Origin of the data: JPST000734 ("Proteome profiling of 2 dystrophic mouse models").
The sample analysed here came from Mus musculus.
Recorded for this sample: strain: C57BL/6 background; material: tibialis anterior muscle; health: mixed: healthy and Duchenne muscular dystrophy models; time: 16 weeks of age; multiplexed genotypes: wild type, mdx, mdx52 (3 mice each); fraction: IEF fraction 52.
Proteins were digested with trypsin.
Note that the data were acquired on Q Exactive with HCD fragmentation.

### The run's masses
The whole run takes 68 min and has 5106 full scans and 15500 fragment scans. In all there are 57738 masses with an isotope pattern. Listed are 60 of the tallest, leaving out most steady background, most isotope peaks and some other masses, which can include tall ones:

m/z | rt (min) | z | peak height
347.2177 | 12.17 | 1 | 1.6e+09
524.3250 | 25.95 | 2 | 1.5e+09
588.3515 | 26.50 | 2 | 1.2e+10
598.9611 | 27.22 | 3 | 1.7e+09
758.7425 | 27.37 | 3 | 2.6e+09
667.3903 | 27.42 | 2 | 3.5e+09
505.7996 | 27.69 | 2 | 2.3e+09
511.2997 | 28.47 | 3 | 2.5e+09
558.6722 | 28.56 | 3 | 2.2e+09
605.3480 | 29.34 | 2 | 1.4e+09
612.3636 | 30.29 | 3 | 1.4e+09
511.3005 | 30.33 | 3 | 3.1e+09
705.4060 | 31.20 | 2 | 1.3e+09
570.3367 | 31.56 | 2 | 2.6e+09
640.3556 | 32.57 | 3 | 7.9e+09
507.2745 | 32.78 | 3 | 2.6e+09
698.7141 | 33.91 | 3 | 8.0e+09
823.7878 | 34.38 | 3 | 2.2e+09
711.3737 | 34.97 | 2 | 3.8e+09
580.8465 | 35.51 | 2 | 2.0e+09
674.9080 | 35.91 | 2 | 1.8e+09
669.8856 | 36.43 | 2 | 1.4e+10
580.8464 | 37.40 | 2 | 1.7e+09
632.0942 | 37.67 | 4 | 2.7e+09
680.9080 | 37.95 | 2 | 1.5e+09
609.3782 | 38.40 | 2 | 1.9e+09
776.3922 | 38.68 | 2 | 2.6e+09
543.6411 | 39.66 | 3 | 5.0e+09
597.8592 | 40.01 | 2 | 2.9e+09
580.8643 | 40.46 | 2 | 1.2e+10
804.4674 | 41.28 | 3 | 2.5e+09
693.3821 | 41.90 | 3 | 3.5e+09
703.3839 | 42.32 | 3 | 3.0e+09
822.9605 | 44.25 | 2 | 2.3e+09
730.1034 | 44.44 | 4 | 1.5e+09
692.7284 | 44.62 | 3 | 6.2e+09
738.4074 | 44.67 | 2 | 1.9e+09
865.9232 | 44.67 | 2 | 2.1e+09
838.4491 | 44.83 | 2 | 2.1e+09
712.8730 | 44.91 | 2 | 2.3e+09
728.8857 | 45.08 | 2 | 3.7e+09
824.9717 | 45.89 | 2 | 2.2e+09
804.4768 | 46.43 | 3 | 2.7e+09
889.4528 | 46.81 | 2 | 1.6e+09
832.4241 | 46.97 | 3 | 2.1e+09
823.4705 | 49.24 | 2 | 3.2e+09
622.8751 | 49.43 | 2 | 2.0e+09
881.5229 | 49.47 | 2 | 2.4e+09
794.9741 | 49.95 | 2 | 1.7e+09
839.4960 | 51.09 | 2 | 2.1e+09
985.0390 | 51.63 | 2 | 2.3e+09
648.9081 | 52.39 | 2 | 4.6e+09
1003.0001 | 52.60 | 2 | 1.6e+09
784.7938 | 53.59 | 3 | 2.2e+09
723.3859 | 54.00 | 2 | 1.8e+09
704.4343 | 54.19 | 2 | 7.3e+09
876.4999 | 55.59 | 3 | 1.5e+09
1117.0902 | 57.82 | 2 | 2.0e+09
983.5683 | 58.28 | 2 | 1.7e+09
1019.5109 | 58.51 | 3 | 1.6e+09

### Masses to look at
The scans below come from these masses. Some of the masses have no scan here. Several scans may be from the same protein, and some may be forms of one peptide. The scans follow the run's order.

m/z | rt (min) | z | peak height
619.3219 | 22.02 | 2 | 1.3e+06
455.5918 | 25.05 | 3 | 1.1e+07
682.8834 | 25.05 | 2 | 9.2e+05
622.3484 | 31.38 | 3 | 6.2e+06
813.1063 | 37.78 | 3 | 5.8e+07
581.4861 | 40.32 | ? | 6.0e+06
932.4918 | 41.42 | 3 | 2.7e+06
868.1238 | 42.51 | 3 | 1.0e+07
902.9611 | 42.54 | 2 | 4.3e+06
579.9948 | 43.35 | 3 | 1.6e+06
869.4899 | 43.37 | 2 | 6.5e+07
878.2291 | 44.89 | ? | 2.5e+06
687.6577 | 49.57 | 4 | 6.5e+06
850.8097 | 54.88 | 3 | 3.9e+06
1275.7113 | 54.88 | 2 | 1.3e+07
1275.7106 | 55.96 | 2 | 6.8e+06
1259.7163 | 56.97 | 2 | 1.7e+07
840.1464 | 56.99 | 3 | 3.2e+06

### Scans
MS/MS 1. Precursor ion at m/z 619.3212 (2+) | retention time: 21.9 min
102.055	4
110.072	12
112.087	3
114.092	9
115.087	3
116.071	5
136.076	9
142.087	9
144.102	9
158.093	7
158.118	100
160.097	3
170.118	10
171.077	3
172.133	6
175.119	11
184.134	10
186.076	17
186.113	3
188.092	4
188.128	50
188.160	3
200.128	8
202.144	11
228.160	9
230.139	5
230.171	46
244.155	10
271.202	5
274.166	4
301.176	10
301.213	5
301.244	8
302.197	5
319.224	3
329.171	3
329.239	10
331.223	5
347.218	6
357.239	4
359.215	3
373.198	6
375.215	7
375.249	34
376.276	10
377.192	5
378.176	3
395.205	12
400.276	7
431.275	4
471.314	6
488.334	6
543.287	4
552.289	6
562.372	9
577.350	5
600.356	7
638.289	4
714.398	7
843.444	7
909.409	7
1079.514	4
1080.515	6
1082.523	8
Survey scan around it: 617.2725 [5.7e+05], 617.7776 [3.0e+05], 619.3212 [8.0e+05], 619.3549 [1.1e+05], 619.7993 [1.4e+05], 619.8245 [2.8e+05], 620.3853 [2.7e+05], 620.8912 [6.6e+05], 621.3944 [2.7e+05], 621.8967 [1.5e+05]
Top candidate: [TMT6plex]-VAAENQ[Deamidated]YGR (confidence 0.95)
Assigned peaks: immonium E at 102.055 | immonium R-NH3 at 112.087 | immonium Y at 136.076 | y1-NH3 at 158.093 | y1 at 175.119 | cleaved tag at 230.171 | a1 at 301.244 | b1 at 329.239 | y3-H2O at 377.192 | y3-NH3 at 378.176 | y3 at 395.205 | b2 at 400.276 | b3 at 471.314 | b4 at 600.356 | y5 at 638.289 | b5 at 714.398 | b6 at 843.444 | y8 at 909.409

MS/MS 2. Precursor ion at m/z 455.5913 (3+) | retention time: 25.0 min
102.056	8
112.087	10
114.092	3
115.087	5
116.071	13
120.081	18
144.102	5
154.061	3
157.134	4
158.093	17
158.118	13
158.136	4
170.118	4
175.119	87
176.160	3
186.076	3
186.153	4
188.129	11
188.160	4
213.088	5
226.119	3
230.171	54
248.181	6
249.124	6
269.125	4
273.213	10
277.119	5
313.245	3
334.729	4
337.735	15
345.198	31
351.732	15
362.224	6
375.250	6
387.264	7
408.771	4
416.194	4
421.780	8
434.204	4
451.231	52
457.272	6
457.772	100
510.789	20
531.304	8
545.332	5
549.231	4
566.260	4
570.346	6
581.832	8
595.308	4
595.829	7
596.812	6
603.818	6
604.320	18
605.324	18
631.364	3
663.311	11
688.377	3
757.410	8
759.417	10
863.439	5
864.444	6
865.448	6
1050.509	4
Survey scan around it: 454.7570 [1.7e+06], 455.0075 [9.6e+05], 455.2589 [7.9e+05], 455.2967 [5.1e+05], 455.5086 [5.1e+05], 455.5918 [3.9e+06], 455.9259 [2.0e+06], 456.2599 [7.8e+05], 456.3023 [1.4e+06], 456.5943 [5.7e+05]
Top candidate: [TMT6plex]-DK[TMT6plex]PDFER (confidence 0.99)
Assigned peaks: immonium E at 102.056 | immonium R-NH3 at 112.087 | immonium F at 120.081 | y1-NH3 at 158.093 | y1 at 175.119 | internal PD at 213.088 | y3^2 at 226.119 | cleaved tag at 230.171 | internal FE-CO at 249.124 | internal FE at 277.119 | b1 at 345.198 | b2^2 at 351.732 | y3-NH3 at 434.204 | y3 at 451.231 | b4^2 at 457.772 | y6^2 at 510.789 | b5^2 at 531.304 | y4-NH3 at 549.231 | y4 at 566.260 | internal K[TMT6plex]PD at 570.346 | b6^2 at 595.829 | y5 at 663.311

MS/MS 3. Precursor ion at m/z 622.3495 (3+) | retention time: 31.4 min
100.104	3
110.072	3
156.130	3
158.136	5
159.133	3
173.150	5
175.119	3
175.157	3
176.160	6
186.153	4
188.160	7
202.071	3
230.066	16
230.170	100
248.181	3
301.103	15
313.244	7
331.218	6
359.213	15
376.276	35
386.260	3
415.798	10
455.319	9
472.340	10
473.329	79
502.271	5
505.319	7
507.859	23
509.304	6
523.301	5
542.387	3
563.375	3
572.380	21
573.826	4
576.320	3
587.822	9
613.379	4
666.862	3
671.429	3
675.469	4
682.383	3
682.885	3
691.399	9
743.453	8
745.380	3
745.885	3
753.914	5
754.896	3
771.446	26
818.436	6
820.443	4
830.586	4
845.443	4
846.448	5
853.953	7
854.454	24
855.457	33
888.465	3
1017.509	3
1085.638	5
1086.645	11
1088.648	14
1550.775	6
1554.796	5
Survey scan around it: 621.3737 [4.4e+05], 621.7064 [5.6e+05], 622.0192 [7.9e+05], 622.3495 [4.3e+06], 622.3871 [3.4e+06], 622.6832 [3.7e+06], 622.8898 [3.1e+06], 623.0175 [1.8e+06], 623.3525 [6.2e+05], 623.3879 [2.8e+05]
Top candidate: [TMT6plex]-EE[Methyl]GK[TMT6plex]EEWEK[TMT6plex] (confidence 0.90)
Assigned peaks: cleaved tag at 230.170 | a1 at 331.218 | b1 at 359.213 | y1 at 376.276 | b2 at 502.271 | y2 at 505.319 | b5^2 at 523.301 | b6^2 at 587.822 | y7^2 at 682.383 | y7^2 iso1 at 682.885 | y3 at 691.399 | b8^2 at 745.380 | b8^2 iso1 at 745.885 | y8^2 at 753.914 | y4 at 820.443

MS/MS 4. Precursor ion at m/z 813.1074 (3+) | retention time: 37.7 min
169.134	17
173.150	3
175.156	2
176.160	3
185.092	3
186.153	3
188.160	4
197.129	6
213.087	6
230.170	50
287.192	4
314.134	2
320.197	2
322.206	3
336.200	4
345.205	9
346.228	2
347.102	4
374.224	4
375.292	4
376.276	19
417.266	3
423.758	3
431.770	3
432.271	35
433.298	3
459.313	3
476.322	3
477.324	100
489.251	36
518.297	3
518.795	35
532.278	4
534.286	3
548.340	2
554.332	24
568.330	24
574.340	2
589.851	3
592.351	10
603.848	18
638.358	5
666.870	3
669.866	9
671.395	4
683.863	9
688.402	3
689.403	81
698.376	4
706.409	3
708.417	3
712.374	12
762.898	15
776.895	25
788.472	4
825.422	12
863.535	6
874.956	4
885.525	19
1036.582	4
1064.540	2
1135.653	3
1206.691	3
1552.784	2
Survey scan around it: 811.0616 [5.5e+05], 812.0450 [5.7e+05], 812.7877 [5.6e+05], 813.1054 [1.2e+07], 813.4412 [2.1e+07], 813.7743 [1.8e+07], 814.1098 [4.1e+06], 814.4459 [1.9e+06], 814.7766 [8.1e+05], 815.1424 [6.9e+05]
Top candidate: [TMT6plex]-GSDK[TMT6plex]W[Trp->Kynurenin]VAC[Carbamidomethyl]GEPVPDTK[TMT6plex] (confidence 0.90)
Assigned peaks: internal PV-CO at 169.134 | internal PD-CO at 185.092 | internal PV at 197.129 | internal PD at 213.087 | cleaved tag at 230.170 | b1 at 287.192 | internal PDT at 314.134 | y4-H2O^2 at 336.200 | y4^2 at 345.205 | a2 at 346.228 | internal C[Carbamidomethyl]GE at 347.102 | b2 at 374.224 | y1 at 376.276 | b4^2 at 423.758 | y2-H2O at 459.313 | y2 at 477.324 | b3 at 489.251 | b5^2 at 518.795 | internal K[TMT6plex]W[Trp->Kynurenin] at 548.340 | b6^2 at 568.330 | y3-H2O at 574.340 | y3 at 592.351 | b7^2 at 603.848 | y4-H2O at 671.395 | b8^2 at 683.863 | y4 at 689.403 | b9^2 at 712.374 | b10^2 at 776.895 | y5 at 788.472 | b11^2 at 825.422 | b12^2 at 874.956 | y6 at 885.525 | b5 at 1036.582 | b6 at 1135.653 | b7 at 1206.691 | b10 at 1552.784

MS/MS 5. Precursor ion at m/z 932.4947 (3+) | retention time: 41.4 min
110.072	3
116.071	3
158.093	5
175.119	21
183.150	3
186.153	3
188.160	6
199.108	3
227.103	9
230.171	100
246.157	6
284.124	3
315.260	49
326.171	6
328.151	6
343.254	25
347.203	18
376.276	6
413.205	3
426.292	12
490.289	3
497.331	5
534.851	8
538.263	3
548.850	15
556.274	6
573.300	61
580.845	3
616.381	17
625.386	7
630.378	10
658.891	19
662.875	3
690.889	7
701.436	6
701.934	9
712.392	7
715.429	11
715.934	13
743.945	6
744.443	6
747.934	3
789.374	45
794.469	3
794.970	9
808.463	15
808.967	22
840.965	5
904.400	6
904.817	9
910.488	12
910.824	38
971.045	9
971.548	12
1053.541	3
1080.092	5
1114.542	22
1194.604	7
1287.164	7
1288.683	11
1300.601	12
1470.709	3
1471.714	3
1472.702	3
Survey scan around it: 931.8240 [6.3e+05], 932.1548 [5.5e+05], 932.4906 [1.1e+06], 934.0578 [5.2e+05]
Top candidate: [TMT6plex]-IM[Oxidation]AQNK[TMT6plex]YGIGEPLDSEPETAR at M+2 (confidence 0.99)
Assigned peaks: y1-NH3 at 158.093 | y1 at 175.119 | cleaved tag at 230.171 | y2 at 246.157 | internal GEP at 284.124 | a1 at 315.260 | internal PLD at 326.171 | internal PET at 328.151 | b1 at 343.254 | y3 at 347.203 | internal PLDS at 413.205 | b2-CH4SO at 426.292 | b2 at 490.289 | b3-CH4SO at 497.331 | y5-NH3 at 556.274 | y5 at 573.300 | b6^2 at 580.845 | b4-CH4SO at 625.386 | b8^2 at 690.889 | y7 at 789.374 | y8 at 904.400 | p-CH4SO^3 at 910.488 | p-CH4SO^3 iso1 at 910.824 | y10 at 1114.542 | y12 at 1300.601 | y14 at 1470.709 | y14 iso1 at 1471.714

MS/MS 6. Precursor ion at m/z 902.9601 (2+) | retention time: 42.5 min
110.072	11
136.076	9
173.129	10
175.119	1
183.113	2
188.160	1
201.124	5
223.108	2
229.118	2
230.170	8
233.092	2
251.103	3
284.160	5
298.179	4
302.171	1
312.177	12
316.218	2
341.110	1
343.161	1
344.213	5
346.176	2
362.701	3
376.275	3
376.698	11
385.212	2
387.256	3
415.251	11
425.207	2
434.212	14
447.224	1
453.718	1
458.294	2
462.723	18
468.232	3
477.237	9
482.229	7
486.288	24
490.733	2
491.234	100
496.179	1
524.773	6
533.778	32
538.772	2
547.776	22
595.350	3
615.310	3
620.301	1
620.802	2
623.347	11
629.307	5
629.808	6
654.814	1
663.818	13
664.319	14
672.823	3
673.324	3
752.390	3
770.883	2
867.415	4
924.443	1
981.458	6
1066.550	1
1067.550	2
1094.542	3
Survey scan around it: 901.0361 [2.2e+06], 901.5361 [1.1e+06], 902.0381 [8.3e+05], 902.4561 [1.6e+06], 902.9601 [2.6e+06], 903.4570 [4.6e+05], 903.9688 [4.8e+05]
Top candidate: [TMT6plex]-NAAHEDGGIYSLTVE (confidence 0.90)
Assigned peaks: immonium H at 110.072 | immonium Y at 136.076 | internal SL-CO at 173.129 | internal SL-H2O at 183.113 | internal SL at 201.124 | internal YS-CO at 223.108 | y2-H2O at 229.118 | cleaved tag at 230.170 | internal YS-H2O at 233.092 | internal YS at 251.103 | internal SLT-H2O at 284.160 | internal SLT at 302.171 | a1 at 316.218 | internal DGGI at 343.161 | b1 at 344.213 | a2 at 387.256 | b2 at 415.251 | b7-H2O^2 at 453.718 | a3 at 458.294 | b7^2 at 462.723 | b8-H2O^2 at 482.229 | b3 at 486.288 | b8^2 at 491.234 | b9-H2O^2 at 538.772 | b9^2 at 547.776 | a4 at 595.350 | b10-H2O^2 at 620.301 | b10-H2O^2 iso1 at 620.802 | b4 at 623.347 | b10^2 at 629.307 | b10^2 iso1 at 629.808 | b11-H2O^2 at 663.818 | b11-H2O^2 iso1 at 664.319 | b11^2 at 672.823 | b11^2 iso1 at 673.324 | b5 at 752.390 | b13-H2O^2 at 770.883 | b6 at 867.415 | b7 at 924.443 | b8 at 981.458 | a9 at 1066.550 | a9 iso1 at 1067.550 | b9 at 1094.542

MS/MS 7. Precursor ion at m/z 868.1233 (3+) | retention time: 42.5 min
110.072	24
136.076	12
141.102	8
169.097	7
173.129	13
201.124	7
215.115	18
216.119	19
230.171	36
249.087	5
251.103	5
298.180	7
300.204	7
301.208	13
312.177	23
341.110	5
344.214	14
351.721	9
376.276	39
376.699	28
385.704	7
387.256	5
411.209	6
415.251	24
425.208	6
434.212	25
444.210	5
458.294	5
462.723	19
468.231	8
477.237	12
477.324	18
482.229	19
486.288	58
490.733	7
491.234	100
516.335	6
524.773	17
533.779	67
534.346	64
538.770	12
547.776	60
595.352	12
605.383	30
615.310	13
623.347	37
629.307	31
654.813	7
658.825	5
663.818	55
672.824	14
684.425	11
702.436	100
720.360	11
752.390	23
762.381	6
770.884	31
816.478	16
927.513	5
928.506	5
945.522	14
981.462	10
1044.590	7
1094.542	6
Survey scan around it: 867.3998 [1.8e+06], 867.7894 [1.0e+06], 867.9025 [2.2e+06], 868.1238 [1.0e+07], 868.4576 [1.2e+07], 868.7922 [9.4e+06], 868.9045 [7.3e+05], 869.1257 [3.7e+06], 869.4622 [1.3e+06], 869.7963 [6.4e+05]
Against scan 6, this peptide measures about 797.44 Da heavier. Shared peaks include scan 6's b5, b7^2, b8, b8^2, b9, b9^2, b10^2 and b11^2.
Top candidate: [TMT6plex]-NAAHEDGGIYSLTVENPAGTK[TMT6plex] (confidence 0.99)
Assigned peaks: immonium H at 110.072 | immonium Y at 136.076 | internal PA-CO at 141.102 | internal PA at 169.097 | internal SL-CO at 173.129 | internal SL at 201.124 | cleaved tag at 230.171 | internal YS at 251.103 | b4^2 at 312.177 | b1 at 344.214 | y5^2 at 351.721 | y1 at 376.276 | b5^2 at 376.699 | a2 at 387.256 | b2 at 415.251 | b6-H2O^2 at 425.208 | b6^2 at 434.212 | internal TVEN at 444.210 | a3 at 458.294 | b7^2 at 462.723 | y2 at 477.324 | b8-H2O^2 at 482.229 | b3 at 486.288 | b8^2 at 491.234 | y3-H2O at 516.335 | y3 at 534.346 | b9-H2O^2 at 538.770 | b9^2 at 547.776 | a4 at 595.352 | y4 at 605.383 | b4 at 623.347 | b10^2 at 629.307 | b11-H2O^2 at 663.818 | b11^2 at 672.824 | y5-H2O at 684.425 | y5 at 702.436 | b12-H2O^2 at 720.360 | b5 at 752.390 | b13-H2O^2 at 770.884 | y6 at 816.478 | y7-H2O at 927.513 | y7 at 945.522 | b8 at 981.462 | y8 at 1044.590 | b9 at 1094.542

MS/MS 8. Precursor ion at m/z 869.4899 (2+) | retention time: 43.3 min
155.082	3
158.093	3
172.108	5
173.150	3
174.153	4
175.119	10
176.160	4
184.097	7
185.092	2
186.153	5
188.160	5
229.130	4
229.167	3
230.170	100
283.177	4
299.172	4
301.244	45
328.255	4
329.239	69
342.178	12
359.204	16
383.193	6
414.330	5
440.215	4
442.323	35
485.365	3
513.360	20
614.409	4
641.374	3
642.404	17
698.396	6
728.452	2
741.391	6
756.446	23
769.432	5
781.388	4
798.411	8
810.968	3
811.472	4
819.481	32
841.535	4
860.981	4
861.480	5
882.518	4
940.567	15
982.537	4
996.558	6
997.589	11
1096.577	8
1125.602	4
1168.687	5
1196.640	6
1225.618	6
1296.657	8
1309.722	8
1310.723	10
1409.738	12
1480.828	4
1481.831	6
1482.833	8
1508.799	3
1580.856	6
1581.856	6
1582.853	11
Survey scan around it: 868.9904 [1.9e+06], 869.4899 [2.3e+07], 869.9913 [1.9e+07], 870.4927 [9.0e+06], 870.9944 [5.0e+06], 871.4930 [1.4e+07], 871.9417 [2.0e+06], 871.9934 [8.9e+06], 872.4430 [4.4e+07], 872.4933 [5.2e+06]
Top candidate: [TMT6plex]-VLAENLAGPGK[Succinyl]PSR (confidence 0.90)
Assigned peaks: internal GP at 155.082 | y1-NH3 at 158.093 | y1 at 175.119 | internal PS at 185.092 | cleaved tag at 230.170 | internal NLA at 299.172 | a1 at 301.244 | b1 at 329.239 | y3-NH3 at 342.178 | y3 at 359.204 | internal PGK[Succinyl] at 383.193 | a2 at 414.330 | internal GPGK[Succinyl] at 440.215 | b2 at 442.323 | a3 at 485.365 | b3 at 513.360 | a4 at 614.409 | b4 at 642.404 | a5 at 728.452 | y6 at 741.391 | b5 at 756.446 | y7-NH3 at 781.388 | y7 at 798.411 | p-NH3^2 at 860.981 | p-NH3^2 iso1 at 861.480 | b7 at 940.567 | y9 at 982.537 | b8 at 997.589 | y10 at 1096.577 | y11 at 1225.618 | y12 at 1296.657 | y13 at 1409.738

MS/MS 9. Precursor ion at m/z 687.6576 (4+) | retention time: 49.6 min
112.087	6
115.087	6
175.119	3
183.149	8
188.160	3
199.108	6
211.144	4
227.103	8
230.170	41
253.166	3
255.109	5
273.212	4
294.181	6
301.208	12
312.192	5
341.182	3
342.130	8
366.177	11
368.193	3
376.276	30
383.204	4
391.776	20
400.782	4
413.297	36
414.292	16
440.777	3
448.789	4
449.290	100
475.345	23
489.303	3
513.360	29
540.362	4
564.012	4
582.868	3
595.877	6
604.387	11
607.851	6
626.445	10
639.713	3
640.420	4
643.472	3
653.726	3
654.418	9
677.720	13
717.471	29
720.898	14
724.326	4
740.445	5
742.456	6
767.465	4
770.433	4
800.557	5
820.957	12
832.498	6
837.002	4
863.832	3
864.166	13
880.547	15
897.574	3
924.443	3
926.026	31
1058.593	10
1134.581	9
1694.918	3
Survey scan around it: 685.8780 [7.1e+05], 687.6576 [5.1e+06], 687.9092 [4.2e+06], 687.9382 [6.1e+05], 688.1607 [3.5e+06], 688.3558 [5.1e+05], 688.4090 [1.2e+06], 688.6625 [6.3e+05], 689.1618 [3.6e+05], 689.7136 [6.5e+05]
Top candidate: [TMT6plex]-ALVIRDPITVPERPEDLEVK[TMT6plex] (confidence 0.99)
Assigned peaks: immonium R-NH3 at 112.087 | internal PI-CO at 183.149 | internal PE-CO at 199.108 | internal PI at 211.144 | internal PE at 227.103 | cleaved tag at 230.170 | a1 at 273.212 | y3-NH3^2 at 294.181 | b1 at 301.208 | internal PIT at 312.192 | internal PED at 342.130 | y1 at 376.276 | internal PER at 383.204 | b5^2 at 391.776 | b2 at 414.292 | b6-NH3^2 at 440.777 | b6^2 at 449.290 | y2 at 475.345 | b7-NH3^2 at 489.303 | b3 at 513.360 | b13^3 at 564.012 | b9-H2O^2 at 595.877 | y3 at 604.387 | y8^2 at 607.851 | b4 at 626.445 | b10^2 at 654.418 | b16^3 at 677.720 | y4 at 717.471 | y10^2 at 720.898 | internal PERPED at 724.326 | b12^2 at 767.465 | y11^2 at 770.433 | y12^2 at 820.957 | y5 at 832.498 | b13-NH3^2 at 837.002 | b6-NH3 at 880.547 | b6 at 897.574 | y14^2 at 926.026 | y7 at 1058.593

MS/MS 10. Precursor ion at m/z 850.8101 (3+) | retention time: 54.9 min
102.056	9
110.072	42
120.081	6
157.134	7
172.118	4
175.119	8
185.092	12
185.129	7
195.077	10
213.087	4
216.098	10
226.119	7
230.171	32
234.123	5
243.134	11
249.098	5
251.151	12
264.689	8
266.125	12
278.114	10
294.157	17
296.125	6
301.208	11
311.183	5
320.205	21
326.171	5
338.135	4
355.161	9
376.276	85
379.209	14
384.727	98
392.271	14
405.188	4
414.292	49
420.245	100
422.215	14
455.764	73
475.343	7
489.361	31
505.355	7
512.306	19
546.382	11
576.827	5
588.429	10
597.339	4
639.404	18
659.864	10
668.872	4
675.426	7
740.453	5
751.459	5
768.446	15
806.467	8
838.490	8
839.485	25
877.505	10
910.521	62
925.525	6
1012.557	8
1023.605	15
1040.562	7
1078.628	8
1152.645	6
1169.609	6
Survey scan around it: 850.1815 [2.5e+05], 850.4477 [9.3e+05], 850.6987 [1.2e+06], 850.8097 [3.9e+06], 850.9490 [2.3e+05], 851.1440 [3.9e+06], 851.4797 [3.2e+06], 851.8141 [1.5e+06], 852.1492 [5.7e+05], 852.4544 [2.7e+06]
Top candidate: [TMT6plex]-ALPQEAAIETTAISSSM[Dioxidation]VIK[TMT6plex] (confidence 0.90)
Assigned peaks: immonium E at 102.056 | cleaved tag at 230.171 | b1 at 301.208 | internal PQE at 355.161 | y1 at 376.276 | b2 at 414.292 | y2 at 489.361 | y3 at 588.429 | b4 at 639.404 | a5 at 740.453 | y4 at 751.459 | b5 at 768.446 | y5 at 838.490 | b6 at 839.485 | b7 at 910.521 | y6 at 925.525 | y7 at 1012.557 | b8 at 1023.605 | b9 at 1152.645

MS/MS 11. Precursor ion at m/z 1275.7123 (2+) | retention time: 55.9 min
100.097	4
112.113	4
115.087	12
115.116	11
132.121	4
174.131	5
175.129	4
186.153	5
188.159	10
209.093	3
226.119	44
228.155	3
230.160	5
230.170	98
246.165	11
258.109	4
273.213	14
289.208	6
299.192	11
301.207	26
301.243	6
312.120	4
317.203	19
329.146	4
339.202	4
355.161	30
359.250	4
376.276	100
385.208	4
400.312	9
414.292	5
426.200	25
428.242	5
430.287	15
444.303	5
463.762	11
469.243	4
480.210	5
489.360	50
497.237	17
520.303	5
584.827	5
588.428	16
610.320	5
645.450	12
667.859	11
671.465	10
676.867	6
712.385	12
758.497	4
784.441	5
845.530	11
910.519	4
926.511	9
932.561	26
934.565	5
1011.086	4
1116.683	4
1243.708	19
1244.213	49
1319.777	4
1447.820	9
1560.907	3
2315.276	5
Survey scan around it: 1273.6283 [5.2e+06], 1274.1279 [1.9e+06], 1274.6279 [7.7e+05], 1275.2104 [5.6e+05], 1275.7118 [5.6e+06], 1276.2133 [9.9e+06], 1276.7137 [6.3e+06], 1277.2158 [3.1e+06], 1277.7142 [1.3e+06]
Top candidate: [TMT6plex]-ALP[Oxidation]QEAAIETTAISSSM[Oxidation]VIK[TMT6plex] (confidence 0.35)
Assigned peaks: cleaved tag at 230.170 | a1 at 273.213 | b1 at 301.207 | internal QEA at 329.146 | y1-NH3 at 359.250 | y1 at 376.276 | internal EAAI at 385.208 | b2 at 414.292 | y2 at 489.360 | y3 at 588.428 | y4-CH4SO at 671.465 | y5-CH4SO at 758.497 | b5 at 784.441 | y6-CH4SO at 845.530 | b7 at 926.511 | y7-CH4SO at 932.561 | y9-CH4SO at 1116.683 | p-CH4SO^2 at 1243.708 | p-CH4SO^2 iso1 at 1244.213 | y12-CH4SO at 1447.820 | y13-CH4SO at 1560.907

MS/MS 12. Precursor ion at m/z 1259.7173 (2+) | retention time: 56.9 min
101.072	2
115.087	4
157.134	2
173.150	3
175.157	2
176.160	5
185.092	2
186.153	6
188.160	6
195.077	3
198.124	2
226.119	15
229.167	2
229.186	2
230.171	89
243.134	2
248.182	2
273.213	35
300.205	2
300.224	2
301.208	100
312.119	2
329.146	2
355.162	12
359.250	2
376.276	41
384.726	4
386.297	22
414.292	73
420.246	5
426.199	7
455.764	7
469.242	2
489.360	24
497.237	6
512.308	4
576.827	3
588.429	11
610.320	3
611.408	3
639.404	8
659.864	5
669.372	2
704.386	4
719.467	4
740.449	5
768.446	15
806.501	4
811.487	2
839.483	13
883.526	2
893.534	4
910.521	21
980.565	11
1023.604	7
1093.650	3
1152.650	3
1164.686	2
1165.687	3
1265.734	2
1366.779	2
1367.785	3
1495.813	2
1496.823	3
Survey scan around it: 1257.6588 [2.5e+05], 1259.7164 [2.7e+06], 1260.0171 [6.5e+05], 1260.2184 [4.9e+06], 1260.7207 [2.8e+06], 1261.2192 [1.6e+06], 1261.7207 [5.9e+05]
Relative to scan 10, this peptide measures about 31.99 Da lighter. Recurring here: scan 10's b5, b6, b7, b8, b9, y1, y2 and y3. Shifted by that mass: that scan's y4 to 719.467, y5 to 806.501, y6 to 893.534, y7 to 980.565.
Top candidate: [TMT6plex]-ALPQEAAIETTAISSSMVIK[TMT6plex] (confidence 0.99)
Assigned peaks: immonium Q at 101.072 | internal PQ-CO at 198.124 | internal PQ at 226.119 | cleaved tag at 230.171 | internal IE at 243.134 | a1 at 273.213 | b1 at 301.208 | internal QEA at 329.146 | internal PQE at 355.162 | y1-NH3 at 359.250 | y1 at 376.276 | a2 at 386.297 | b2 at 414.292 | internal PQEA at 426.199 | y2 at 489.360 | internal PQEAA at 497.237 | y3 at 588.429 | internal PQEAAI at 610.320 | a4 at 611.408 | b4 at 639.404 | y4 at 719.467 | a5 at 740.449 | b5 at 768.446 | y5 at 806.501 | a6 at 811.487 | b6 at 839.483 | y6 at 893.534 | b7 at 910.521 | y7 at 980.565 | b8 at 1023.604 | y8 at 1093.650 | b9 at 1152.650 | y9 at 1164.686 | y9 iso1 at 1165.687 | y10 at 1265.734 | y11 at 1366.779 | y11 iso1 at 1367.785 | y12 at 1495.813 | y12 iso1 at 1496.823

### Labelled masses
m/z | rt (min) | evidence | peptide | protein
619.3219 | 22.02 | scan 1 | [TMT6plex]-VAAENQ[Deamidated]YGR | Ttn
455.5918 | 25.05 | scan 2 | [TMT6plex]-DK[TMT6plex]PDFER | Ttn
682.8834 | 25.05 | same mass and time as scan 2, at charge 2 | [TMT6plex]-DK[TMT6plex]PDFER | Ttn
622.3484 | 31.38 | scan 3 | [TMT6plex]-EE[Methyl]GK[TMT6plex]EEWEK[TMT6plex] | Ttn
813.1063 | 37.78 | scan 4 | [TMT6plex]-GSDK[TMT6plex]W[Trp->Kynurenin]VAC[Carbamidomethyl]GEPVPDTK[TMT6plex] | Ttn
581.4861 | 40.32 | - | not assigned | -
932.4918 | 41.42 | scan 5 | [TMT6plex]-IM[Oxidation]AQNK[TMT6plex]YGIGEPLDSEPETAR at M+2 | Ttn
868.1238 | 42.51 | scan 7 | [TMT6plex]-NAAHEDGGIYSLTVENPAGTK[TMT6plex] | Ttn
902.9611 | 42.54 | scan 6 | [TMT6plex]-NAAHEDGGIYSLTVE | Ttn
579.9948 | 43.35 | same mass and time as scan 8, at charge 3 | [TMT6plex]-VLAENLAGPGK[Succinyl]PSR | Ttn
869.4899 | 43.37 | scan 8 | [TMT6plex]-VLAENLAGPGK[Succinyl]PSR | Ttn
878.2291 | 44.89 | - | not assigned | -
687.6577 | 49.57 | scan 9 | [TMT6plex]-ALVIRDPITVPERPEDLEVK[TMT6plex] | Ttn
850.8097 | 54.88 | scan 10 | [TMT6plex]-ALPQEAAIETTAISSSM[Dioxidation]VIK[TMT6plex] | Ttn
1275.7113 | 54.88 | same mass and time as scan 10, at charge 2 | [TMT6plex]-ALPQEAAIETTAISSSM[Dioxidation]VIK[TMT6plex] | Ttn
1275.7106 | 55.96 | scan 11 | [TMT6plex]-ALP[Oxidation]QEAAIETTAISSSM[Oxidation]VIK[TMT6plex] (only a guess) | Ttn, if the peptide is right
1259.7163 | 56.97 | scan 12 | [TMT6plex]-ALPQEAAIETTAISSSMVIK[TMT6plex] | Ttn
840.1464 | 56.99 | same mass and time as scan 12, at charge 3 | [TMT6plex]-ALPQEAAIETTAISSSMVIK[TMT6plex] | Ttn

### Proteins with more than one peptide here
- Scans 1, 2, 3, 4, 5, 6, 7, 8, 9, 10 and 12: 10 peptides of Titin (Ttn, A2ASS6). These scans cover residues 15419-15434, 15746-15759, 17126-17132, 18080-18100, 18250-18258, 18353-18372, 18496-18515, 19067-19087 and 19172-19180 of its 35213 residues. Scan 11 may belong here too.